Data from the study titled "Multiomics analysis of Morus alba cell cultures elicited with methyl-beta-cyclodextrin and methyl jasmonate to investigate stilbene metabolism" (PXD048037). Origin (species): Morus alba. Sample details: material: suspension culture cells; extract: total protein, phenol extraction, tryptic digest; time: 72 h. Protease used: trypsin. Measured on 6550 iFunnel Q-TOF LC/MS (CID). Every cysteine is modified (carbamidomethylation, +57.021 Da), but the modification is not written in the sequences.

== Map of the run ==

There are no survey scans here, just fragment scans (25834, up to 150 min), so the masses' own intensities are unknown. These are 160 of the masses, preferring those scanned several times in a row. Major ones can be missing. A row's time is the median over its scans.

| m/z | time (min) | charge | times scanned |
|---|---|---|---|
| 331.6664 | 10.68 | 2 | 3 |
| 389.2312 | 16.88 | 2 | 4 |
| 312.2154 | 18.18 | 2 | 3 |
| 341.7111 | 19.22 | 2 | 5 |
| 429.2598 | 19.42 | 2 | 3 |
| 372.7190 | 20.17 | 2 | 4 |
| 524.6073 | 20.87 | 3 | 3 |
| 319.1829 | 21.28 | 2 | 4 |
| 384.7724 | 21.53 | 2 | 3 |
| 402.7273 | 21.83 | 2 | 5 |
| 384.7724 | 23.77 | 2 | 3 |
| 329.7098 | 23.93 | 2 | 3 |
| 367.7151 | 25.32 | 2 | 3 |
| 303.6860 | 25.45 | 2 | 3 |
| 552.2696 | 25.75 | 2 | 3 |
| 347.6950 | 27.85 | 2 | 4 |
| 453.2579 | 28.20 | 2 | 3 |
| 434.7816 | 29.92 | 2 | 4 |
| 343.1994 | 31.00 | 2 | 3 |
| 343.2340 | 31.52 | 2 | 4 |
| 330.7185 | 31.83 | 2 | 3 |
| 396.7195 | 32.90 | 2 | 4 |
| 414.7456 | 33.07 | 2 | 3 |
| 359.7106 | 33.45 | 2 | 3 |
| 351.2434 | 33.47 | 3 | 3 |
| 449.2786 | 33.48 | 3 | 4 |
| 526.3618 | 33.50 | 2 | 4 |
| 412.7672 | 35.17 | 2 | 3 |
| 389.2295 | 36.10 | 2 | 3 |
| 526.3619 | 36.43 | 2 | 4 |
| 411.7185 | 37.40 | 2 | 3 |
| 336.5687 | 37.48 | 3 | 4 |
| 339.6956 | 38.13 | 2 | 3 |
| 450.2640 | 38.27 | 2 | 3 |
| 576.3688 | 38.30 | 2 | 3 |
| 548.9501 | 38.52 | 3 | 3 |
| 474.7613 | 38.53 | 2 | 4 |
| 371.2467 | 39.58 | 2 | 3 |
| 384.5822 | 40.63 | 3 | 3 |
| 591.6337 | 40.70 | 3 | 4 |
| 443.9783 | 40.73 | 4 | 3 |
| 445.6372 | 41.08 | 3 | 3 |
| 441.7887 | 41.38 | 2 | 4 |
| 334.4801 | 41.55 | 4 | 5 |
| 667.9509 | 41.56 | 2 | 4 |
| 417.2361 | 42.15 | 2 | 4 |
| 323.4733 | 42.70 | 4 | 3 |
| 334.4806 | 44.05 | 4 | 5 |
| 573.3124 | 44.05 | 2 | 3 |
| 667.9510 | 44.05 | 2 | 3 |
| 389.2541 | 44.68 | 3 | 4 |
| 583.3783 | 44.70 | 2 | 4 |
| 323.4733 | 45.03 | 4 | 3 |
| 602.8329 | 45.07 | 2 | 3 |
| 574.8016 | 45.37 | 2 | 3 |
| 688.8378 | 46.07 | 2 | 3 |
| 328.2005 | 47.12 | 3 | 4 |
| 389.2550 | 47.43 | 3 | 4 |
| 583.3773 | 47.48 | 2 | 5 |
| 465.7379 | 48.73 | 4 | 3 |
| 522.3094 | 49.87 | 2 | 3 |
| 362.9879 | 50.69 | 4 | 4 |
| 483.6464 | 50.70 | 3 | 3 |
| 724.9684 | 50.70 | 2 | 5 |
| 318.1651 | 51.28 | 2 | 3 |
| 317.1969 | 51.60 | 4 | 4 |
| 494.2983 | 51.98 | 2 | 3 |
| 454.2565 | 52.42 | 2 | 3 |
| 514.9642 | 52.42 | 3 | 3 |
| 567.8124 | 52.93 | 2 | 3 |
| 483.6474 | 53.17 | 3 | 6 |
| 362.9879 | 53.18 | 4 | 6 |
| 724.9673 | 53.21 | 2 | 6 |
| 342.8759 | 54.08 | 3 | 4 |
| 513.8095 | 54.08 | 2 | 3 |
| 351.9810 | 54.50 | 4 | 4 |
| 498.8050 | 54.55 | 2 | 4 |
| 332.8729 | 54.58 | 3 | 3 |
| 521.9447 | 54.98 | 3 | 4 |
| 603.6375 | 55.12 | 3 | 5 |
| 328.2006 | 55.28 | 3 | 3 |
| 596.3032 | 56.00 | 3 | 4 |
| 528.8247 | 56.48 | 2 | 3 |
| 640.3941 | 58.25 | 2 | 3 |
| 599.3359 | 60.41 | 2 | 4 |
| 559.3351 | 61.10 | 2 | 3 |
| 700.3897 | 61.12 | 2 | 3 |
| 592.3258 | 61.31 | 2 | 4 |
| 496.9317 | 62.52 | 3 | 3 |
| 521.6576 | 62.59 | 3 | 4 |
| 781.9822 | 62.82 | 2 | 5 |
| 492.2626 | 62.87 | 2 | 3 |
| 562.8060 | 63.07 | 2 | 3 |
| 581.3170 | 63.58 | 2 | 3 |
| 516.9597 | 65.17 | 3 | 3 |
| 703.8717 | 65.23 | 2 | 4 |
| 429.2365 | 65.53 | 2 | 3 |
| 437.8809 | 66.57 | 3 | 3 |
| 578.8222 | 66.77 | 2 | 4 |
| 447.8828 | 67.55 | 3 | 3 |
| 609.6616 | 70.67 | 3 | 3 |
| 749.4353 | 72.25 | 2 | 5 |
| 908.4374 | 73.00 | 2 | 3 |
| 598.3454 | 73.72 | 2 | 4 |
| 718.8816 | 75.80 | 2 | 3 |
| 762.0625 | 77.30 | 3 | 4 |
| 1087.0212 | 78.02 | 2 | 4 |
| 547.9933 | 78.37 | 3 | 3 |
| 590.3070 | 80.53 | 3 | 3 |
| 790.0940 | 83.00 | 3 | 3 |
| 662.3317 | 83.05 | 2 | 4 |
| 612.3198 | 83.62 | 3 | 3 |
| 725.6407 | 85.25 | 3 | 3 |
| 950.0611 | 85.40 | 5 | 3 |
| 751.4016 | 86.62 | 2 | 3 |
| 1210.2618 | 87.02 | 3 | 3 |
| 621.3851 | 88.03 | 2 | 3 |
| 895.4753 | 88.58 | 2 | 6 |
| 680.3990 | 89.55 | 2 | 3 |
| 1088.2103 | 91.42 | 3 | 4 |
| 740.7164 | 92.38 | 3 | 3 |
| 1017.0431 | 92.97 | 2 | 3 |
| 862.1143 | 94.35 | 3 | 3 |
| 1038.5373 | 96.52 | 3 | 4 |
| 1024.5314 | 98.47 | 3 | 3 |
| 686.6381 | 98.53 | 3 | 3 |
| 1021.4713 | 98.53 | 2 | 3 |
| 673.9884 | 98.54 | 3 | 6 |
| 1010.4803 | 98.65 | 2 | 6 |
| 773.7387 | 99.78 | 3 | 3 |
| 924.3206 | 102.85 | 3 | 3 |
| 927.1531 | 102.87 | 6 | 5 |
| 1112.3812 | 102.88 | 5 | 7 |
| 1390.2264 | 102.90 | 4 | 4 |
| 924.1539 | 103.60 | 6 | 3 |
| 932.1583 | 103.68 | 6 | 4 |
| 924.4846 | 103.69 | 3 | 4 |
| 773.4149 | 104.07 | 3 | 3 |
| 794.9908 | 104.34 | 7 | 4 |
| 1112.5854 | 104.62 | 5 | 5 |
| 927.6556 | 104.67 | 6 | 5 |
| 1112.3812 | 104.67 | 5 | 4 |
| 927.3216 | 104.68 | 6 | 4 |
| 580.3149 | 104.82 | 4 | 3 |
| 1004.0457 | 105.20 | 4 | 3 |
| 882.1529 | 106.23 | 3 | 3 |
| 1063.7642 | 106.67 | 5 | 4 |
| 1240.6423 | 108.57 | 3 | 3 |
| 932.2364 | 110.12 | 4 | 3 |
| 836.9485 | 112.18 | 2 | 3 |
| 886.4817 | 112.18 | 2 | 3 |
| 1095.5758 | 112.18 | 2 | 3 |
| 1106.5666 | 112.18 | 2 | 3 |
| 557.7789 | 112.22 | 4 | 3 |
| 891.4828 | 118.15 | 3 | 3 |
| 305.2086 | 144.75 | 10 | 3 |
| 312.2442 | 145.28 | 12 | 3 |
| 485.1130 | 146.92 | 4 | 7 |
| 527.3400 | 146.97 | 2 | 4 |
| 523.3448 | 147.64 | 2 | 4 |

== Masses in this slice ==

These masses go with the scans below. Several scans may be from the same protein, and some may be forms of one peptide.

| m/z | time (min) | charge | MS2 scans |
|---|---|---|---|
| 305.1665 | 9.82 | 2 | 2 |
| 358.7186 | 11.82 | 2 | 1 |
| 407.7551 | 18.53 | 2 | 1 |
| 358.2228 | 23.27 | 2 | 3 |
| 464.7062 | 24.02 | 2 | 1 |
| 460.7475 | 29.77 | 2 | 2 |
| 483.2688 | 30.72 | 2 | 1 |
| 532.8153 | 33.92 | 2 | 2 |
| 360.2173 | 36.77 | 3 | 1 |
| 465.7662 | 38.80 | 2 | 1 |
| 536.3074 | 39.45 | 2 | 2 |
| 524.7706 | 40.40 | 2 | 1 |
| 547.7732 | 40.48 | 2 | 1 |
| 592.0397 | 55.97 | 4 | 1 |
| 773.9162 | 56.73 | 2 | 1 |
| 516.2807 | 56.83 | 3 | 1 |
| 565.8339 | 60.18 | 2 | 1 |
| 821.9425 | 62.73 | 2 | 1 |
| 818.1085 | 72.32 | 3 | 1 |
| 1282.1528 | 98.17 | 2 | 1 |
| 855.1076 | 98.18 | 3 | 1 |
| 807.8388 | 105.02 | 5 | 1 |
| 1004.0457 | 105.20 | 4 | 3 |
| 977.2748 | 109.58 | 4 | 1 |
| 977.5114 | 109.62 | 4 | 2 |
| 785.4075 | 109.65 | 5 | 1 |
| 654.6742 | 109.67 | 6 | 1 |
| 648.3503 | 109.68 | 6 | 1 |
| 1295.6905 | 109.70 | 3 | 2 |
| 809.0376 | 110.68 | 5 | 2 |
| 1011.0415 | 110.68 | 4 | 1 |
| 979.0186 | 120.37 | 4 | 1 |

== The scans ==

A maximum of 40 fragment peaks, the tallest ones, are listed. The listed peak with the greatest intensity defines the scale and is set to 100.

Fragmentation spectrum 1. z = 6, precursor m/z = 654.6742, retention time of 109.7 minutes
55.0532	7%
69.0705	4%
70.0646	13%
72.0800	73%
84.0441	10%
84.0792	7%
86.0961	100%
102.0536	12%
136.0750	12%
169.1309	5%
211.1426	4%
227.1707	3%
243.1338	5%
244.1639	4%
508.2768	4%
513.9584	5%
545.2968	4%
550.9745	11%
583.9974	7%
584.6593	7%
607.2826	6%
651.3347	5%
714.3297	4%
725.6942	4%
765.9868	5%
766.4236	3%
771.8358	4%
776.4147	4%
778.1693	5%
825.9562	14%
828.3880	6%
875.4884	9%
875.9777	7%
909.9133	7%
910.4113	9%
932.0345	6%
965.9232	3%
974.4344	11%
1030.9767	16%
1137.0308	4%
Candidates, best first:
1. VPVLVHHDKPLAESQVILEYIDETWENYPILPK plus a potassium ion in place of a proton (+37.956 Da), site not determined, possible, 40%
2. something else, possible, 60%
Interpreted peaks:
immonium P	70.0646
immonium V	72.0800
immonium E-H2O	84.0441
immonium K-NH3	84.0792
immonium L/I	86.0961
immonium E	102.0536
immonium Y	136.0750
a2	169.1309
int. PL	211.1426
int. LE	243.1338
y2	244.1639
b14 3+	508.2768
b15 3+	550.9745
b16 3+	583.9974
y11 2+	714.3297
y12 2+	771.8358
b15 2+	825.9562
y13 2+	828.3880
b16 2+	875.4884
y14 2+	909.9133
y14 2+ 13C	910.4113
b17 2+	932.0345
y15-NH3 2+	965.9232
y15 2+	974.4344
y16 2+	1030.9767

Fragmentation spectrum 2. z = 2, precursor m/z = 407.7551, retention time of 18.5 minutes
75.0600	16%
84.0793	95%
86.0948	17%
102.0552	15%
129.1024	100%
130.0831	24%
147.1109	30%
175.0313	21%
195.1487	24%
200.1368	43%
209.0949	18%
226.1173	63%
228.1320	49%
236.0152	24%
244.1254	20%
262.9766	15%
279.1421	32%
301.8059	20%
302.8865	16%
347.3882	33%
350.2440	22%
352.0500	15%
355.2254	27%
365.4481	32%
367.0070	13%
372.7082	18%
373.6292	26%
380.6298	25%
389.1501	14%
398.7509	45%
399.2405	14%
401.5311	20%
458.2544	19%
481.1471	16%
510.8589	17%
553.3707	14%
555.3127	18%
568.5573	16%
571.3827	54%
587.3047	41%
Candidates, best first:
1. DKPTLIK, likely, 65%
2. something else, unlikely, 35%
Interpreted peaks:
immonium K-NH3	84.0793
immonium L/I	86.0948
y1-H2O	129.1024
y1	147.1109
b2-H2O	226.1173
b2	244.1254
y6 2+	350.2440
precursor-H2O 2+	398.7509
precursor-NH3 2+	399.2405
y5-H2O	553.3707
b5	555.3127
y5	571.3827

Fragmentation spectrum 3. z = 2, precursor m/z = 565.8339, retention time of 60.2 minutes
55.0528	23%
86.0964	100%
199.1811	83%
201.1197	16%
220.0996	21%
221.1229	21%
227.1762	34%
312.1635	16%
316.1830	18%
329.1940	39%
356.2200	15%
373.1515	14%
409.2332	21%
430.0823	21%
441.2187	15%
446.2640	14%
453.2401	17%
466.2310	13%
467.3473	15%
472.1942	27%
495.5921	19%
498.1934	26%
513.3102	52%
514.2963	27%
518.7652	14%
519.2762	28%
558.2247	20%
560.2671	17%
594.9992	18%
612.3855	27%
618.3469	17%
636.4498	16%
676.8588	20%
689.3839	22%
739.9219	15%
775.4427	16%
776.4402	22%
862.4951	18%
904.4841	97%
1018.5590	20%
Candidates, best first:
1. LLEYVAIGPR, confident, 99%
Interpreted peaks:
immonium L/I	86.0964
a2	199.1811
b2	227.1762
y3-NH3	312.1635
y3	329.1940
b3	356.2200
y5	513.3102
b4	519.2762
y6	612.3855
b5	618.3469
b6	689.3839
y7	775.4427
y8	904.4841

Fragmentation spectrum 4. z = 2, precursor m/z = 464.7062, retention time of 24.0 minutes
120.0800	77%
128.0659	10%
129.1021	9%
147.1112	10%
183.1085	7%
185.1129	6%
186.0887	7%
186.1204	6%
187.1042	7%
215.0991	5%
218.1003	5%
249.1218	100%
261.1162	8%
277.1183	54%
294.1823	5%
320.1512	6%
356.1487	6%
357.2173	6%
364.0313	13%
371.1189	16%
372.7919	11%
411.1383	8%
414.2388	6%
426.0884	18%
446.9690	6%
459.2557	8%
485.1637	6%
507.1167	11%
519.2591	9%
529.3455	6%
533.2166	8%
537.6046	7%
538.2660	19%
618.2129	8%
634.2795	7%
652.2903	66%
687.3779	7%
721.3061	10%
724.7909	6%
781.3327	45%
Candidates, best first:
1. FEDENFK, probable, 95%
Interpreted peaks:
immonium F	120.0800
y1-H2O	129.1021
y1	147.1112
a2	249.1218
b2	277.1183
y2	294.1823
y4-H2O	519.2591
b5-NH3	618.2129
y5-H2O	634.2795
y5	652.2903
y6	781.3327

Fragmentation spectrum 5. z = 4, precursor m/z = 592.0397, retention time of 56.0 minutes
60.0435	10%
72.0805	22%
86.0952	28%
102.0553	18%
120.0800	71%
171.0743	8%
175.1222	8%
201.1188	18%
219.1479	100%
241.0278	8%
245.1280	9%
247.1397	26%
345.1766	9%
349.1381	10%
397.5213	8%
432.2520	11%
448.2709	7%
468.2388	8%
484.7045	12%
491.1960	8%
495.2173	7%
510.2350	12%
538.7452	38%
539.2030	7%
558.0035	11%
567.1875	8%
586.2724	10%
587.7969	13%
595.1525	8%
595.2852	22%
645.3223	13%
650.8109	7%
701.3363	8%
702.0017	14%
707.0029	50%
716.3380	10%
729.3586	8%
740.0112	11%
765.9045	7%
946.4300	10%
Candidates, best first:
1. FVDISKEDLELGDEDEVKER, probable, 90%
Interpreted peaks:
immonium S	60.0435
immonium V	72.0805
immonium L/I	86.0952
immonium E	102.0553
immonium F	120.0800
y1	175.1222
a2	219.1479
b2	247.1397
int. SKE	345.1766
y3	432.2520
y8 2+	510.2350
y9 2+	538.7452
y10-H2O 2+	586.2724
y10 2+	595.2852
b11 2+	645.3223
y11-H2O 2+	650.8109
y18 3+	707.0029
y12 2+	716.3380
y19 3+	740.0112

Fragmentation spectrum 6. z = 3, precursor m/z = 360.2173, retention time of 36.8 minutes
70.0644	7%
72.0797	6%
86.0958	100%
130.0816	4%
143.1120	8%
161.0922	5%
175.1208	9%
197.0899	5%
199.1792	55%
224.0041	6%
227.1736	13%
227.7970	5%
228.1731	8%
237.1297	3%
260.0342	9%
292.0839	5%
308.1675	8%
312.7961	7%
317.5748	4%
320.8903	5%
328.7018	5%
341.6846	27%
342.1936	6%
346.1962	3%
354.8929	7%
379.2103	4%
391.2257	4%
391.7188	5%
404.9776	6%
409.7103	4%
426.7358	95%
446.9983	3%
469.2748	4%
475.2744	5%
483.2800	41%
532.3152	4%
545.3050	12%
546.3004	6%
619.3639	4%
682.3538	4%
Candidates, best first:
1. LIAVHAGLER, confident, 99%
Interpreted peaks:
immonium V	72.0797
immonium L/I	86.0958
y1	175.1208
a2	199.1792
b2	227.1736
y6 2+	341.6846
int. AVHA	379.2103
y7 2+	391.2257
y8 2+	426.7358
y9 2+	483.2800
y5	545.3050
y6	682.3538

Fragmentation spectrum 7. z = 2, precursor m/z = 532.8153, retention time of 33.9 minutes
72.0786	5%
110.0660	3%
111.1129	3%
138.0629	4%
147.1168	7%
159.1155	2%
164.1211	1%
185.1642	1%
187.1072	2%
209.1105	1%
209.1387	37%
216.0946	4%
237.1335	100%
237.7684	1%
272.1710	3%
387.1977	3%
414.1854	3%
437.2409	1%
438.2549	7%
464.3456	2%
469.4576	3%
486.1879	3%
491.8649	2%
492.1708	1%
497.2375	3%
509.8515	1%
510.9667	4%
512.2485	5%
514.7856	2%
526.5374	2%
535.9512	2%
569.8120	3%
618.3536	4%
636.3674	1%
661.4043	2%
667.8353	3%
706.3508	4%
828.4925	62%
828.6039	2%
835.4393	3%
Candidates, best first: no peptide assigned

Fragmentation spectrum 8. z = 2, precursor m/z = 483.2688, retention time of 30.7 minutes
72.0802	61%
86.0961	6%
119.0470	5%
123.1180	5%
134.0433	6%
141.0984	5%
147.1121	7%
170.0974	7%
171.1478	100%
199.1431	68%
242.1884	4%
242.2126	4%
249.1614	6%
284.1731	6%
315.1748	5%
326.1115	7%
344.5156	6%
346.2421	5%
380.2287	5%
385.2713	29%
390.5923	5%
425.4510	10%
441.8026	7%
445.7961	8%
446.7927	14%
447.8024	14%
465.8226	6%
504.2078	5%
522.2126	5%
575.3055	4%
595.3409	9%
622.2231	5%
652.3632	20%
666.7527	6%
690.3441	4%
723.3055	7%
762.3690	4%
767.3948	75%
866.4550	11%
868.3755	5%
Candidates, best first:
1. VVDGYSVVK, confident, 99%
Interpreted peaks:
immonium V	72.0802
y1	147.1121
a2	171.1478
b2	199.1431
y5	595.3409
y6	652.3632
y7	767.3948
y8	866.4550

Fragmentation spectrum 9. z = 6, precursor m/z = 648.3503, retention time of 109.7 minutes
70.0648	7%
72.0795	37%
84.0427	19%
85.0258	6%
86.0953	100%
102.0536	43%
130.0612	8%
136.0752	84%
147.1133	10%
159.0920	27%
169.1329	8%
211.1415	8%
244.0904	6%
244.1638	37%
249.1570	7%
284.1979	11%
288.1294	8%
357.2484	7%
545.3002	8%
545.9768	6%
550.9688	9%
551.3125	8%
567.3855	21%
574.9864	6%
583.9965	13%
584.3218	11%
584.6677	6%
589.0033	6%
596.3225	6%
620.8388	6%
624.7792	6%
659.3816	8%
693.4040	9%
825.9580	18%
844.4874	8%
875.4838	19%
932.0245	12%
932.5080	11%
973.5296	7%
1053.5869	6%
Candidates, best first:
1. VPVLVHHDKPLAESQVILEYIDETWENYPILPK, probable, 90%
Interpreted peaks:
immonium P	70.0648
immonium V	72.0795
immonium E-H2O	84.0427
immonium L/I	86.0953
immonium E	102.0536
immonium Y	136.0752
y1	147.1133
immonium W	159.0920
a2	169.1329
int. PL	211.1415
int. EN	244.0904
y2	244.1638
y5 2+	284.1979
y3	357.2484
b15 3+	550.9688
y5	567.3855
b16 3+	583.9965
b18 3+	659.3816
b15 2+	825.9580
y7	844.4874
b16 2+	875.4838
b17 2+	932.0245
y8	973.5296

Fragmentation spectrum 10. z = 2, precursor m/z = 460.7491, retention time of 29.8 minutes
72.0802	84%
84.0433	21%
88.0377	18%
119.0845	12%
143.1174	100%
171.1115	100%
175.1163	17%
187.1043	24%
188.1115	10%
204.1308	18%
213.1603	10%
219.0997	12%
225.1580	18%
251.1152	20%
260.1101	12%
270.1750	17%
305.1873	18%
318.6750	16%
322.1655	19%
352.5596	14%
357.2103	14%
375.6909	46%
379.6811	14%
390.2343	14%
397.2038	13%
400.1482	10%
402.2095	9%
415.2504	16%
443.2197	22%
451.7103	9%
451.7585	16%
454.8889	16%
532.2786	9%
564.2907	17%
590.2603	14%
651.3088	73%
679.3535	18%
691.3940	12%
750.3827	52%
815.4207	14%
Candidates, best first:
1. GLVSCVTGK, confident, 98%
Interpreted peaks:
immonium V	72.0802
a2	143.1174
b2	171.1115
y2-NH3	187.1043
y2	204.1308
int. LV	213.1603
b3	270.1750
y3	305.1873
b4	357.2103
y7 2+	375.6909
y5	564.2907
y6	651.3088
y7	750.3827

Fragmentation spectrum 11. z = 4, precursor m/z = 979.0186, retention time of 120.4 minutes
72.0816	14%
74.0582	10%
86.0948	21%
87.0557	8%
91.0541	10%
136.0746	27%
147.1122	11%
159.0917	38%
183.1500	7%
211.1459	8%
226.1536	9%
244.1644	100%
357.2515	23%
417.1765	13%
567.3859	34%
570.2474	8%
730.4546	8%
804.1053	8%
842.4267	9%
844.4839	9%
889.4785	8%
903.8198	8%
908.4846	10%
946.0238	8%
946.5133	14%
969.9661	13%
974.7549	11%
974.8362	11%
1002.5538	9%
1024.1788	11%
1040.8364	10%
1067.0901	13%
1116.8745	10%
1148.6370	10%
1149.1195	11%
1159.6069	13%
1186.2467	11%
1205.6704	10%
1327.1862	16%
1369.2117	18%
Candidates, best first: unknown

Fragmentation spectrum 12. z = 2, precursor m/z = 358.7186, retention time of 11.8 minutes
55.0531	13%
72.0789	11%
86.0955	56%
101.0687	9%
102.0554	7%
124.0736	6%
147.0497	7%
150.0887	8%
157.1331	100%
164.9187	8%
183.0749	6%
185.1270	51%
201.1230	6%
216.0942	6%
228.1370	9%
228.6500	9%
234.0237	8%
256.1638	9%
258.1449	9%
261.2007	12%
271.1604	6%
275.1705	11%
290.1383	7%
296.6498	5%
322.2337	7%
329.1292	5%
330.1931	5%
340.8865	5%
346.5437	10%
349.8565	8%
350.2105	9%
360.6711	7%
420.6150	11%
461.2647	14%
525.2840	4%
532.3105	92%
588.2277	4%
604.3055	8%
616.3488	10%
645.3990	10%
Candidates, best first:
1. ALASVQK, probable, 85%
2. something else, unlikely, 15%
Interpreted peaks:
immonium V	72.0789
immonium L/I	86.0955
a2	157.1331
b2	185.1270
b3	256.1638
y2-NH3	258.1449
y2	275.1705
precursor-NH3 2+	350.2105
y4	461.2647
y5	532.3105
y6	645.3990

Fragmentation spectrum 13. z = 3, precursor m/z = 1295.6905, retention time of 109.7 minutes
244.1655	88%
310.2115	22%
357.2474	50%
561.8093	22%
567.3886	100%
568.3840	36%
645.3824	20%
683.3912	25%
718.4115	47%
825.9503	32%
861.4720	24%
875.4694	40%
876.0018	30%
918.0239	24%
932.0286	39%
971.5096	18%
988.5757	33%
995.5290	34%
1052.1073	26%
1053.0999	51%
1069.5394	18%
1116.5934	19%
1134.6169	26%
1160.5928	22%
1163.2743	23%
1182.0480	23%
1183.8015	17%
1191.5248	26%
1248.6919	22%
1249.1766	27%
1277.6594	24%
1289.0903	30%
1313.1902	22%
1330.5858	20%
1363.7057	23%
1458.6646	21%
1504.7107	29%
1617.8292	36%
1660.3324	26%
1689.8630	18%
Same neutral mass as scan 9, at another charge and at about the same time. The peaks in common include scan 9's b15 2+, b16 2+, b17 2+, y2, y3 and y5.
Candidates, best first:
1. VPVLVHHDKPLAESQVILEYIDETWENYPILPK, probable, 90%
Interpreted peaks:
y2	244.1655
int. PVL	310.2115
y3	357.2474
y5	567.3886
b12-NH3 2+	645.3824
b13 2+	718.4115
b15 2+	825.9503
b16 2+	875.4694
b17 2+	932.0286
b18 2+	988.5757
b19 2+	1053.0999
b20 2+	1134.6169
b22 2+	1248.6919
b23 2+	1313.1902
b24 2+	1363.7057
y12	1504.7107
y13	1617.8292

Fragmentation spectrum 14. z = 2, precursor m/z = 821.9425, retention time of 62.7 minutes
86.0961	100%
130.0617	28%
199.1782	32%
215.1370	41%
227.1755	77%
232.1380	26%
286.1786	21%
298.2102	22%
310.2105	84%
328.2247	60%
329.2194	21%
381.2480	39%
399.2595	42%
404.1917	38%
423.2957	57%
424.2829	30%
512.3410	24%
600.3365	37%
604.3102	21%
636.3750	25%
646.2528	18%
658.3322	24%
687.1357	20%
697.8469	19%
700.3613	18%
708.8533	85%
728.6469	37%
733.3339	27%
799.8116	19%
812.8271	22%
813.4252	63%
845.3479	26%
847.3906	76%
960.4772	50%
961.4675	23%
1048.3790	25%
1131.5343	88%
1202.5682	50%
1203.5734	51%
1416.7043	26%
Candidates, best first:
1. LITIAGNINESLGDGR, confident, 99%
Interpreted peaks:
immonium L/I	86.0961
a2	199.1782
int. IT	215.1370
b2	227.1755
y2	232.1380
b3-H2O	310.2105
b3	328.2247
int. ITIA	399.2595
y4	404.1917
b4-H2O	423.2957
b5	512.3410
y6	604.3102
y13 2+	658.3322
y14 2+	708.8533
y7	733.3339
precursor-NH3 2+	813.4252
y8	847.3906
y9	960.4772
y11	1131.5343
y12	1202.5682
y12 13C	1203.5734
y14	1416.7043

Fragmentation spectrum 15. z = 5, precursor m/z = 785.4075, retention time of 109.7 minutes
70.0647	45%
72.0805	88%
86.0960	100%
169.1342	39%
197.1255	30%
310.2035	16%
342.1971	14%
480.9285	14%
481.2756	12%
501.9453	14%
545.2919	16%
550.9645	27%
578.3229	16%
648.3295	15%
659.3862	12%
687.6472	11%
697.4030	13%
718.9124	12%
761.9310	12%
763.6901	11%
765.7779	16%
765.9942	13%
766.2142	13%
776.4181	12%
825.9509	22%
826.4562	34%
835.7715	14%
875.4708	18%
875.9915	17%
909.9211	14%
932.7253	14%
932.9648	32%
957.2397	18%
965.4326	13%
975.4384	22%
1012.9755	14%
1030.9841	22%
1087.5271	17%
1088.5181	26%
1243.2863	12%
Candidates, best first: unknown

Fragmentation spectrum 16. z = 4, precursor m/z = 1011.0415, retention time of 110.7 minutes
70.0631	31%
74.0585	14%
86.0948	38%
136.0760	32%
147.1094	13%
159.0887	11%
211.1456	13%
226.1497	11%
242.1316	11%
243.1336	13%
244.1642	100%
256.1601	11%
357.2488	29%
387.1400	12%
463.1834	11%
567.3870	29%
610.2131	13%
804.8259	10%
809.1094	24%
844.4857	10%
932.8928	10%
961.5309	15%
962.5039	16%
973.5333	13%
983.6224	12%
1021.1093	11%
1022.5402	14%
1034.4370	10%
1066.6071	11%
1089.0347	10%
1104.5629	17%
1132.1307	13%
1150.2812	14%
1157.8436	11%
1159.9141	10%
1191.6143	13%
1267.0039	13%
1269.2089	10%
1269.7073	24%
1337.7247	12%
Candidates, best first:
1. (fo)-KVPVLVHHDKPLAESQVILEYIDETWENYPILPK, unlikely, 25%
2. KVPVLVHHDKPLAES(fo)QVILEYIDETWENYPILPK, unlikely, 5%
3. something else, likely, 70%
Interpreted peaks for the leading candidate:
immonium P	70.0631
immonium T	74.0585
immonium L/I	86.0948
immonium Y	136.0760
int. PL	211.1456
int. LE	243.1336
y2	244.1642
y3	357.2488
y5	567.3870
y7	844.4857
b25 3+	961.5309
y8	973.5333
b19 2+	1066.6071
b28 3+	1104.5629
b22 2+	1269.2089
b22 2+ 13C	1269.7073

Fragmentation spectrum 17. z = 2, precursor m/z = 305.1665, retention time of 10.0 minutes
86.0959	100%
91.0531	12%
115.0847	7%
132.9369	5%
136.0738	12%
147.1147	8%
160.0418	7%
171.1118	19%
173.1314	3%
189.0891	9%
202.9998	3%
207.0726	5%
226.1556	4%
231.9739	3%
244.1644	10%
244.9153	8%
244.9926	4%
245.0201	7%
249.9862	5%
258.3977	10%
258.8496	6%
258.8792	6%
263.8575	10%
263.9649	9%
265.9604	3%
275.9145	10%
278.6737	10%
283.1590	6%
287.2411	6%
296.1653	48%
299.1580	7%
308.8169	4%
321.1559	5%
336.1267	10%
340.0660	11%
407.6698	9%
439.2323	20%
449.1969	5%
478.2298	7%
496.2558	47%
Candidates, best first: not identified

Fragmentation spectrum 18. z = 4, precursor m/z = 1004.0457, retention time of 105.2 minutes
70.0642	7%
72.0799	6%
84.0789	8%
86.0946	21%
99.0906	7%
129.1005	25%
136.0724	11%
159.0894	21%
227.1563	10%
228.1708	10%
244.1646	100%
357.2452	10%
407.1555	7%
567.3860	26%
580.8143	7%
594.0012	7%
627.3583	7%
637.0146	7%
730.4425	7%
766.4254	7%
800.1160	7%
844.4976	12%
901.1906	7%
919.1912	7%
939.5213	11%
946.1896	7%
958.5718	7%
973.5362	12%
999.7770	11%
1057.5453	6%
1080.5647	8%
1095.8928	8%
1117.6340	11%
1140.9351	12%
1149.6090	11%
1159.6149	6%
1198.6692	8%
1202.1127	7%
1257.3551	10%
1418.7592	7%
Compared with scan 9, this peptide measures about 128.10 Da heavier. The peaks in common include scan 9's y2, y3, y5, y7 and y8. Moved by the same mass, divided by the ion's charge: scan 9's b16 2+ to 939.5213 (b17 2+ here).
Candidates, best first:
1. KVPVLVHHDKPLAESQVILEYIDETWENYPILPK, probable, 90%
Interpreted peaks:
immonium P	70.0642
immonium V	72.0799
immonium L/I	86.0946
y1-H2O	129.1005
immonium W	159.0894
y4-NH3 2+	227.1563
b2	228.1708
y2	244.1646
y3	357.2452
int. ENY	407.1555
y5	567.3860
y6	730.4425
y7	844.4976
b17 2+	939.5213
y8	973.5362
precursor-NH3 4+	999.7770
b29 3+	1149.6090
y9	1159.6149
b21 2+	1198.6692
b32 3+	1257.3551
b25-H2O 2+	1418.7592

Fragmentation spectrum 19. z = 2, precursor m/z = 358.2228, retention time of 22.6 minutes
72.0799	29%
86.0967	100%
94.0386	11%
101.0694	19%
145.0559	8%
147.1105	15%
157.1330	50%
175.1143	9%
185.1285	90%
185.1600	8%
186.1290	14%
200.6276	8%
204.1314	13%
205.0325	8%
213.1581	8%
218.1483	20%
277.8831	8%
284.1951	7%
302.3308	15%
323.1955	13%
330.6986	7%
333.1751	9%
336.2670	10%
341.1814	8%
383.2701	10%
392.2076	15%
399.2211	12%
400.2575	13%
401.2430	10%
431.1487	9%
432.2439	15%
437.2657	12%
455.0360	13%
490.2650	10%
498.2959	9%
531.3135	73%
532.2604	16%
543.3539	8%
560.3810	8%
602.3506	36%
Candidates, best first:
1. LAVVDAK, confident, 99%
Interpreted peaks:
immonium V	72.0799
immonium L/I	86.0967
y1	147.1105
a2	157.1330
b2	185.1285
y2	218.1483
b3	284.1951
y3	333.1751
b4	383.2701
y4	432.2439
b5	498.2959
y5	531.3135
y6	602.3506

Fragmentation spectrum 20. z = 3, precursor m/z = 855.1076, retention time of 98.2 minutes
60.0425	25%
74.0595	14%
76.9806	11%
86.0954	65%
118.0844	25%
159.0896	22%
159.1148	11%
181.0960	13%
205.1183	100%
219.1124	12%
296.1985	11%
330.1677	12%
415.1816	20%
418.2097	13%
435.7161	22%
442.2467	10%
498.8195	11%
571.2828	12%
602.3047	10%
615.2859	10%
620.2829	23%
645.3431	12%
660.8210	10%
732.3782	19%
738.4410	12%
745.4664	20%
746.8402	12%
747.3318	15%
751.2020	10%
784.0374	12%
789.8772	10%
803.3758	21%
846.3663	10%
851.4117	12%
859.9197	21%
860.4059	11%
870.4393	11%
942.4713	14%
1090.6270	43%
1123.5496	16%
Candidates, best first:
1. IRDGEWLYADTDGILISPTELSV, confident, 99%
Interpreted peaks:
immonium T	74.0595
immonium L/I	86.0954
y1	118.0844
immonium W	159.0896
y2	205.1183
int. ELS	330.1677
int. SPTE	415.1816
b4	442.2467
b5	571.2828
y6	645.3431
b11 2+	660.8210
y7	732.3782
b13 2+	746.8402
b14 2+	803.3758
b15-NH3 2+	851.4117
b15 2+	859.9197
b7	870.4393
b20 2+	1123.5496

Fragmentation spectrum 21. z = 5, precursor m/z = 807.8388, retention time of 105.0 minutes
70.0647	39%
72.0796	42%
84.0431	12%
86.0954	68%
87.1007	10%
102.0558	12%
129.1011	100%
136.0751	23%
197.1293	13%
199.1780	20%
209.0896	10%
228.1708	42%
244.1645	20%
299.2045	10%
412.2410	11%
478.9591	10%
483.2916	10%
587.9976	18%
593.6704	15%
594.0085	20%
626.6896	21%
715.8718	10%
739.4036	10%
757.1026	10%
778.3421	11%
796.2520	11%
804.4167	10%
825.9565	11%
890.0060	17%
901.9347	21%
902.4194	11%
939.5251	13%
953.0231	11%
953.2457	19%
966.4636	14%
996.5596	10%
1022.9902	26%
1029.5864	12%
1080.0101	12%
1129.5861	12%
Candidates, best first:
1. KVPVLVHHDKPLAESQVILEYIDETWENYPILPK, carrying a sodium ion in place of a proton (+21.982 Da) at an undetermined site, possible, 40%
2. something else, possible, 60%
Interpreted peaks:
immonium P	70.0647
immonium V	72.0796
immonium E-H2O	84.0431
immonium L/I	86.0954
immonium E	102.0558
y1-H2O	129.1011
immonium Y	136.0751
int. VP	197.1293
b2	228.1708
y2	244.1645
b13 3+	478.9591
b16 3+	593.6704
b16 3+ 13C	594.0085
b17 3+	626.6896
precursor-NH3 5+	804.4167
b15 2+	825.9565
b16 2+	890.0060
y14 2+	901.9347
b17 2+	939.5251
y15 2+	966.4636
y16 2+	1022.9902

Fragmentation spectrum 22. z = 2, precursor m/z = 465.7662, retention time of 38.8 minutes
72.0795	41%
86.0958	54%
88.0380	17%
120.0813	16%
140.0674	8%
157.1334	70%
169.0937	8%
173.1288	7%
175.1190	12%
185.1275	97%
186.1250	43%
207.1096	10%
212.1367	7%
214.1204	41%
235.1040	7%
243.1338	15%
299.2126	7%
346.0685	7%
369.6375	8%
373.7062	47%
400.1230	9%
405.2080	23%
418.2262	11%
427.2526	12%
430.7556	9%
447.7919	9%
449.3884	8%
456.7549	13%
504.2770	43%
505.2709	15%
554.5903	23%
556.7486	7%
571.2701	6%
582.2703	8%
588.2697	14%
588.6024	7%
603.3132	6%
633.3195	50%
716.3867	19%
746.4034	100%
Candidates, best first:
1. ALLEVETR, confident, 99%
Interpreted peaks:
immonium V	72.0795
immonium L/I	86.0958
a2	157.1334
y1	175.1190
b2	185.1275
int. LE	243.1338
y6 2+	373.7062
y3	405.2080
b4	427.2526
precursor-H2O 2+	456.7549
y4	504.2770
y5	633.3195
y6	746.4034

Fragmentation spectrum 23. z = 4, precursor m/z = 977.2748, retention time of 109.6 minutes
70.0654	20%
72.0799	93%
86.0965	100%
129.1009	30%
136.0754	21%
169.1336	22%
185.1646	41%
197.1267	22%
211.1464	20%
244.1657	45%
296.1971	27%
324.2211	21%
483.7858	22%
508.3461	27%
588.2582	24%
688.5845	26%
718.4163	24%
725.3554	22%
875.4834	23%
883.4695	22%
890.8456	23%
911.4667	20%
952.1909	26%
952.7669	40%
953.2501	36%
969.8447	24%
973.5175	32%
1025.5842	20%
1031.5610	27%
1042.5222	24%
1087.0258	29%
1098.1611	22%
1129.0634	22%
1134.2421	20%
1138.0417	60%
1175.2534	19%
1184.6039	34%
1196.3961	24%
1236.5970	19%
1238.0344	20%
Candidates, best first:
1. VPVLVHHNKPLAESQVILEYIDETWENYPILPK and a sodium ion in place of a proton (+21.982 Da), position not fixed by the fragments, possible, 40%
2. something else, possible, 60%
Interpreted peaks:
immonium P	70.0654
immonium V	72.0799
immonium L/I	86.0965
y1-H2O	129.1009
immonium Y	136.0754
a2	169.1336
b2	197.1267
y2	244.1657
b3	296.1971
b5	508.3461
y8	973.5175
y18 2+	1129.0634
y19-NH3 2+	1184.6039
y20 2+	1236.5970

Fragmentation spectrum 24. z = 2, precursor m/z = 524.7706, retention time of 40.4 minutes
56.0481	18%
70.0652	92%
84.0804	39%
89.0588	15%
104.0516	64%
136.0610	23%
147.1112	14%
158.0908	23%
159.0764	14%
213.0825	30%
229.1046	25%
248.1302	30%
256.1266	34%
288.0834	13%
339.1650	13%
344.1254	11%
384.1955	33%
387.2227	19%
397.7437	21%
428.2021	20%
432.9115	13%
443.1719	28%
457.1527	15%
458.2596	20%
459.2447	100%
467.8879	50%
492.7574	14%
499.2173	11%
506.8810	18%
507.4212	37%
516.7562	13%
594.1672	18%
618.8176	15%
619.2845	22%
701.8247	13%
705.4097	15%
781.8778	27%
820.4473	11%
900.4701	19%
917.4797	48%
Candidates, best first:
1. MPDISSVTAK, probable, 90%
Interpreted peaks:
immonium P	70.0652
immonium K-NH3	84.0804
immonium M	104.0516
y1	147.1112
b2	229.1046
b3	344.1254
int. ISSV	387.2227
y9 2+	459.2447
y7	705.4097
y8	820.4473
y9-NH3	900.4701
y9	917.4797

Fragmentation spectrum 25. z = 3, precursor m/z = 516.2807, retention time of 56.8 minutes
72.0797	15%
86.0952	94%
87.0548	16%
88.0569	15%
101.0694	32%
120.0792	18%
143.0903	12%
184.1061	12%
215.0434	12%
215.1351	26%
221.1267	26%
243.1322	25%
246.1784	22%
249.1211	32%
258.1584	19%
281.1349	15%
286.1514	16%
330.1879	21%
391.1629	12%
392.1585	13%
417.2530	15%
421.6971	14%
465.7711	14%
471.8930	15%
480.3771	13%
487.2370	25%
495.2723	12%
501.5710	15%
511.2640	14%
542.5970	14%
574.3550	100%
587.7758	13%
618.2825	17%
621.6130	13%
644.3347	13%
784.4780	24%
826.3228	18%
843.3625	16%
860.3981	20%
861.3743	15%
Candidates, best first:
1. IENFNQNIGALSVK, probable, 90%
Interpreted peaks:
immonium V	72.0797
immonium L/I	86.0952
immonium N	87.0548
immonium Q	101.0694
immonium F	120.0792
a2	215.1351
b2	243.1322
y2	246.1784
y6	574.3550
b5	618.2825
y12-NH3 2+	644.3347
b7-NH3	843.3625
b7	860.3981

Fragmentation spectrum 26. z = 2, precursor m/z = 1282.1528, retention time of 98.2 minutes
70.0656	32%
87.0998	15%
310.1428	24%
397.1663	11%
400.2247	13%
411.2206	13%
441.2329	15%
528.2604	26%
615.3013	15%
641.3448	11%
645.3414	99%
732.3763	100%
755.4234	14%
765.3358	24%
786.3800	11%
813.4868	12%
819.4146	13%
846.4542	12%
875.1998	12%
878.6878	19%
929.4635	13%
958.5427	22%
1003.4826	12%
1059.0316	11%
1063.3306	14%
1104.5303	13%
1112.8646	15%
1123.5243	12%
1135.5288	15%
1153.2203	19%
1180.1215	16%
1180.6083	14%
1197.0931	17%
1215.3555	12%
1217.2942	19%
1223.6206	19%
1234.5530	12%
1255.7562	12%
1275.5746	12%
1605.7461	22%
Candidates, best first:
1. IRDGEWLYADTDGILISPTELSV, probable, 90%
Interpreted peaks:
immonium P	70.0656
int. PTEL	441.2329
y6	645.3414
y7	732.3763
y9	958.5427
b19 2+	1059.0316
b9	1104.5303
b22 2+	1223.6206
b14	1605.7461

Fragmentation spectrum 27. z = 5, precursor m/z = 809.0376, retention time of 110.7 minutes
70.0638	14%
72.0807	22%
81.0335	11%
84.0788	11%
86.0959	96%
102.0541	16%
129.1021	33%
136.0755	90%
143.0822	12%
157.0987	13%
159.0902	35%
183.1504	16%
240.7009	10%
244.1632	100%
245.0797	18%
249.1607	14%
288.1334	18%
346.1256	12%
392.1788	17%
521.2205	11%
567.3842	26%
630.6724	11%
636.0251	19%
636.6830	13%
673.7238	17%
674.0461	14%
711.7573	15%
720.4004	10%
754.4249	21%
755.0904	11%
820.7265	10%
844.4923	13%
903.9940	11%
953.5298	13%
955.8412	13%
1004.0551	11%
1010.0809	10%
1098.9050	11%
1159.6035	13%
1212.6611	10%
Candidates, best first: no peptide assigned

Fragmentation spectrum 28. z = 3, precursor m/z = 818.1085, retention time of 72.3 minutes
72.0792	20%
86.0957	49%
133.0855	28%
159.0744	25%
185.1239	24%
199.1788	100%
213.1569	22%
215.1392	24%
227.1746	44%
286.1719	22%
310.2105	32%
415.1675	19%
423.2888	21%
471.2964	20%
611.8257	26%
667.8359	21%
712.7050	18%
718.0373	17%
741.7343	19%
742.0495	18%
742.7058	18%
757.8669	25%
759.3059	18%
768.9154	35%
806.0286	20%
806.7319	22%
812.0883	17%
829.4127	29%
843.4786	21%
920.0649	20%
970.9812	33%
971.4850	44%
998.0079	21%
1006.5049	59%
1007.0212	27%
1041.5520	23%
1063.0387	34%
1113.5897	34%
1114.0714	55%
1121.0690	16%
Compared with scan 14, this peptide measures about 809.43 Da heavier. Shared peaks include that scan's b2. Shifted by that mass, divided by the ion's charge: scan 14's y2 to 1041.5520 (y9 here), y13 2+ to 1063.0387 (y20 2+ here), y14 2+ to 1113.5897 (y21 2+ here).
Candidates, best first:
1. LITIAGNINESLGDGRLEDINPK, probable, 90%
Interpreted peaks:
immonium L/I	86.0957
a2	199.1788
int. IT	215.1392
b2	227.1746
b3-H2O	310.2105
b4-H2O	423.2888
y4	471.2964
precursor-H2O 3+	812.0883
y18 2+	970.9812
y18 2+ 13C	971.4850
y19-NH3 2+	998.0079
y19 2+	1006.5049
y9	1041.5520
y20 2+	1063.0387
y21 2+	1113.5897

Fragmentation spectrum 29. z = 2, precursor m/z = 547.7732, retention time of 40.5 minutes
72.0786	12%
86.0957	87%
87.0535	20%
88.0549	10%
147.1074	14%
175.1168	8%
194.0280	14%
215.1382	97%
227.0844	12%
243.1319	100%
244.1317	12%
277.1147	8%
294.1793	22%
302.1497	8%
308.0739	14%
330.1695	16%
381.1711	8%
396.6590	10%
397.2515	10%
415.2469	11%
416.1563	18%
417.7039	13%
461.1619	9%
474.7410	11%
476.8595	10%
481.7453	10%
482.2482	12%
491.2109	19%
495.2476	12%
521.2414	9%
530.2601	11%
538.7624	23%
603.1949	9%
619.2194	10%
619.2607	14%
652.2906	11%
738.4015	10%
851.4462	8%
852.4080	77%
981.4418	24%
Candidates, best first:
1. LESINDEFK, confident, 99%
Interpreted peaks:
immonium L/I	86.0957
immonium N	87.0535
a2	215.1382
b2	243.1319
int. EF	277.1147
y2	294.1793
b3	330.1695
y7-H2O 2+	417.7039
precursor-H2O 2+	538.7624
y5	652.2906
y7	852.4080
y8	981.4418

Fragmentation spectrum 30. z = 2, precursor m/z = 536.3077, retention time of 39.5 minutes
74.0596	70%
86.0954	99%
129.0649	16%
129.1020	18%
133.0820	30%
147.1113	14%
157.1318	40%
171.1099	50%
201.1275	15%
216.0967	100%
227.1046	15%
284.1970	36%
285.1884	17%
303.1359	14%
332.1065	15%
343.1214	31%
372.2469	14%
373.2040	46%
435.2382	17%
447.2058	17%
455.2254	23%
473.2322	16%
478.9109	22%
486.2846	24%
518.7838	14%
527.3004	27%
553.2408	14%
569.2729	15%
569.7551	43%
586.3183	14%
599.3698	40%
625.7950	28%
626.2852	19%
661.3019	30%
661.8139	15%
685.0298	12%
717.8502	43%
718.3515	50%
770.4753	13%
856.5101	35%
Candidates, best first:
1. TNSGIILPEK, confident, 99%
Interpreted peaks:
a1	74.0596
immonium L/I	86.0954
y1-H2O	129.1020
y1	147.1113
int. GI	171.1099
b2	216.0967
int. GII	284.1970
b3	303.1359
b4-NH3	343.1214
y3	373.2040
b5-H2O	455.2254
b5	473.2322
y4	486.2846
precursor-H2O 2+	527.3004
b6	586.3183
y5	599.3698
y8	856.5101

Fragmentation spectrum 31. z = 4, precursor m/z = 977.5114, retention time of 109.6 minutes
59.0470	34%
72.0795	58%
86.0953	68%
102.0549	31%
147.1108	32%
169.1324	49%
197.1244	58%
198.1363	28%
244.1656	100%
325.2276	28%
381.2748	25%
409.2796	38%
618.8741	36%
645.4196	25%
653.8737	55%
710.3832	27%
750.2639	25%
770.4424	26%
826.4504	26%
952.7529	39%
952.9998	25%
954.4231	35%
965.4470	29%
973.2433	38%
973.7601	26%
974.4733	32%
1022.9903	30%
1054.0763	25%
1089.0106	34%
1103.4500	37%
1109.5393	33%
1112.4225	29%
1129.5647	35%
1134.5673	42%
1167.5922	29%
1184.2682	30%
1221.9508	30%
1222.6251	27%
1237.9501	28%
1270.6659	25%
Candidates, best first:
1. VPVLVHHDKPLAESQVILEYIDETWENYPILPK, carrying a sodium ion in place of a proton (+21.982 Da) at an undetermined site, unlikely, 35%
2. something else, likely, 65%
Interpreted peaks:
immonium V	72.0795
immonium L/I	86.0953
immonium E	102.0549
y1	147.1108
a2	169.1324
b2	197.1244
y2	244.1656
b4	409.2796
b6	645.4196
b12 2+	653.8737
precursor-NH3 4+	973.2433
y16 2+	1022.9903
b30 3+	1184.2682
b31 3+	1221.9508

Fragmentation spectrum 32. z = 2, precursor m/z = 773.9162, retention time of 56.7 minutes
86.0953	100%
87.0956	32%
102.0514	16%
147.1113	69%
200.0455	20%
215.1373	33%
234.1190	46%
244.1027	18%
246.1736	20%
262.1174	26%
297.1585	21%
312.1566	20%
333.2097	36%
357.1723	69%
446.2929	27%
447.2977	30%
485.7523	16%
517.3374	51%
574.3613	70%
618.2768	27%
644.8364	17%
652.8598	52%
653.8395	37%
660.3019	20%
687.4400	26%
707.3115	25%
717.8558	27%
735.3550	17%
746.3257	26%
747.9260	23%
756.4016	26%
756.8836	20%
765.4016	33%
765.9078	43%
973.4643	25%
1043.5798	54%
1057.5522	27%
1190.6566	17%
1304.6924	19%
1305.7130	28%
Candidates, best first:
1. IENFNQNIGALSVK, probable, 90%
2. IENFNQNVAALSVK, unlikely, 10%
Interpreted peaks for the leading candidate:
immonium L/I	86.0953
y1	147.1113
a2	215.1373
int. NF	262.1174
y3	333.2097
b3	357.1723
y4	446.2929
y5	517.3374
y6	574.3613
b5	618.2768
y12 2+	652.8598
y7	687.4400
precursor-NH3 2+	765.4016
precursor-NH3 2+ 13C	765.9078
b8	973.4643
y10	1043.5798
y11	1190.6566
y12	1304.6924

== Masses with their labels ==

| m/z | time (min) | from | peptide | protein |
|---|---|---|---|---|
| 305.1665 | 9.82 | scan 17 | unknown | - |
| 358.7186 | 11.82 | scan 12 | ALASVQK | E1 ubiquitin-activating enzyme (W9QQR2) |
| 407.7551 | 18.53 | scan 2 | DKPTLIK (uncertain) | - |
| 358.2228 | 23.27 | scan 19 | LAVVDAK | Uncharacterized protein (W9SDG9) |
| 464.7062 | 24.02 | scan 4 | FEDENFK | Peptidyl-prolyl cis-trans isomerase (W9RQR8) |
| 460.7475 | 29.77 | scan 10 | GLVSCVTGK | NADP-dependent glyceraldehyde-3-phosphate dehydrogenase (W9R5Q7) |
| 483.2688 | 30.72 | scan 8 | VVDGYSVVK | Peptidyl-prolyl cis-trans isomerase (W9RQR8) |
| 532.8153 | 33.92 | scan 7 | unknown | - |
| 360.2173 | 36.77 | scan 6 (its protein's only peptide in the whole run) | LIAVHAGLER | Calcineurin-like phosphoesterase domain-containing protein (W9QSX9) (rests on one peptide) |
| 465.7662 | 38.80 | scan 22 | ALLEVETR | DNA damage-inducible protein 1 (W9RCT4) |
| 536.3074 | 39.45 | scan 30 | TNSGIILPEK | Protein groES (W9R2W1) |
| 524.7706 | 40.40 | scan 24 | MPDISSVTAK | Nascent polypeptide-associated complex subunit alpha-like protein 2 (W9RT39) |
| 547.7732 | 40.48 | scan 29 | LESINDEFK | Succinate dehydrogenase [ubiquinone] iron-sulfur subunit, mitochondrial (W9S8I7) |
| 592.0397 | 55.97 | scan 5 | FVDISKEDLELGDEDEVKER | Endoplasmin-like protein (W9QZ15) |
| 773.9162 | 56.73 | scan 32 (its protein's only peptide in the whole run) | IENFNQNIGALSVK | NADP-dependent oxidoreductase domain-containing protein (W9RXE3) (rests on one peptide) |
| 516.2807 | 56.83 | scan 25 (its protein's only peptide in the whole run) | IENFNQNIGALSVK | NADP-dependent oxidoreductase domain-containing protein (W9RXE3) (rests on one peptide) |
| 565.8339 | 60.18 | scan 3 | LLEYVAIGPR | Vesicle-fusing ATPase (W9S6Y9) |
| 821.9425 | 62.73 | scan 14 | LITIAGNINESLGDGR | E1 ubiquitin-activating enzyme (W9QQR2) |
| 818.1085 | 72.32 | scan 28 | LITIAGNINESLGDGRLEDINPK | E1 ubiquitin-activating enzyme (W9QQR2) |
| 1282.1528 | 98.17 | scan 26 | IRDGEWLYADTDGILISPTELSV | 4-hydroxy-4-methyl-2-oxoglutarate aldolase (W9SHH1) |
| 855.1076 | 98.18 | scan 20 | IRDGEWLYADTDGILISPTELSV | 4-hydroxy-4-methyl-2-oxoglutarate aldolase (W9SHH1) |
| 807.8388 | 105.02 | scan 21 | KVPVLVHHDKPLAESQVILEYIDETWENYPILPK with a sodium ion in place of a proton (+21.982 Da) (unlocalised) (only a guess) | glutathione transferase (W9RGX0), if the peptide is right |
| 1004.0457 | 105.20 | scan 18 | KVPVLVHHDKPLAESQVILEYIDETWENYPILPK | glutathione transferase (W9RGX0) |
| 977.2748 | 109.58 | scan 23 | VPVLVHHNKPLAESQVILEYIDETWENYPILPK and a sodium ion in place of a proton (+21.982 Da), position not fixed by the fragments (only a guess) | a variant or close relative of glutathione transferase (W9RGX0), if the peptide is right |
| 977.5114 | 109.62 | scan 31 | VPVLVHHDKPLAESQVILEYIDETWENYPILPK plus a sodium ion in place of a proton (+21.982 Da), site not determined (only a guess) | glutathione transferase (W9RGX0), if the peptide is right |
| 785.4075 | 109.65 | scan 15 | unknown | - |
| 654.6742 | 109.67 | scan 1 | VPVLVHHDKPLAESQVILEYIDETWENYPILPK + a potassium ion in place of a proton (+37.956 Da) (site open) (only a guess) | glutathione transferase (W9RGX0), if the peptide is right |
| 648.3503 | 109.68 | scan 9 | VPVLVHHDKPLAESQVILEYIDETWENYPILPK | glutathione transferase (W9RGX0) |
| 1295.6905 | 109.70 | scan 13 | VPVLVHHDKPLAESQVILEYIDETWENYPILPK | glutathione transferase (W9RGX0) |
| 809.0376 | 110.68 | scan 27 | unknown | - |
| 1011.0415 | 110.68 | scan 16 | (fo)-KVPVLVHHDKPLAESQVILEYIDETWENYPILPK (only a guess) | glutathione transferase (W9RGX0), if the peptide is right |
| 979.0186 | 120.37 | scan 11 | unknown | - |

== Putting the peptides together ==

- Scans 4 and 8: 2 peptides of Peptidyl-prolyl cis-trans isomerase (L484_024532, W9RQR8, Morus notabilis). These scans cover residues 91-97 and 140-148 of its 175 residues.
- Scans 9, 13 and 18: 2 peptides of glutathione transferase (L484_023664, W9RGX0, Morus notabilis). These scans cover residues 53-86 of its 217 residues. Scans 1, 16, 21, 23 and 31 may belong here too.
- Scans 12, 14 and 28: 3 peptides of E1 ubiquitin-activating enzyme (L484_011695, W9QQR2, Morus notabilis). These scans cover residues 163-169 and 397-419 of its 1093 residues.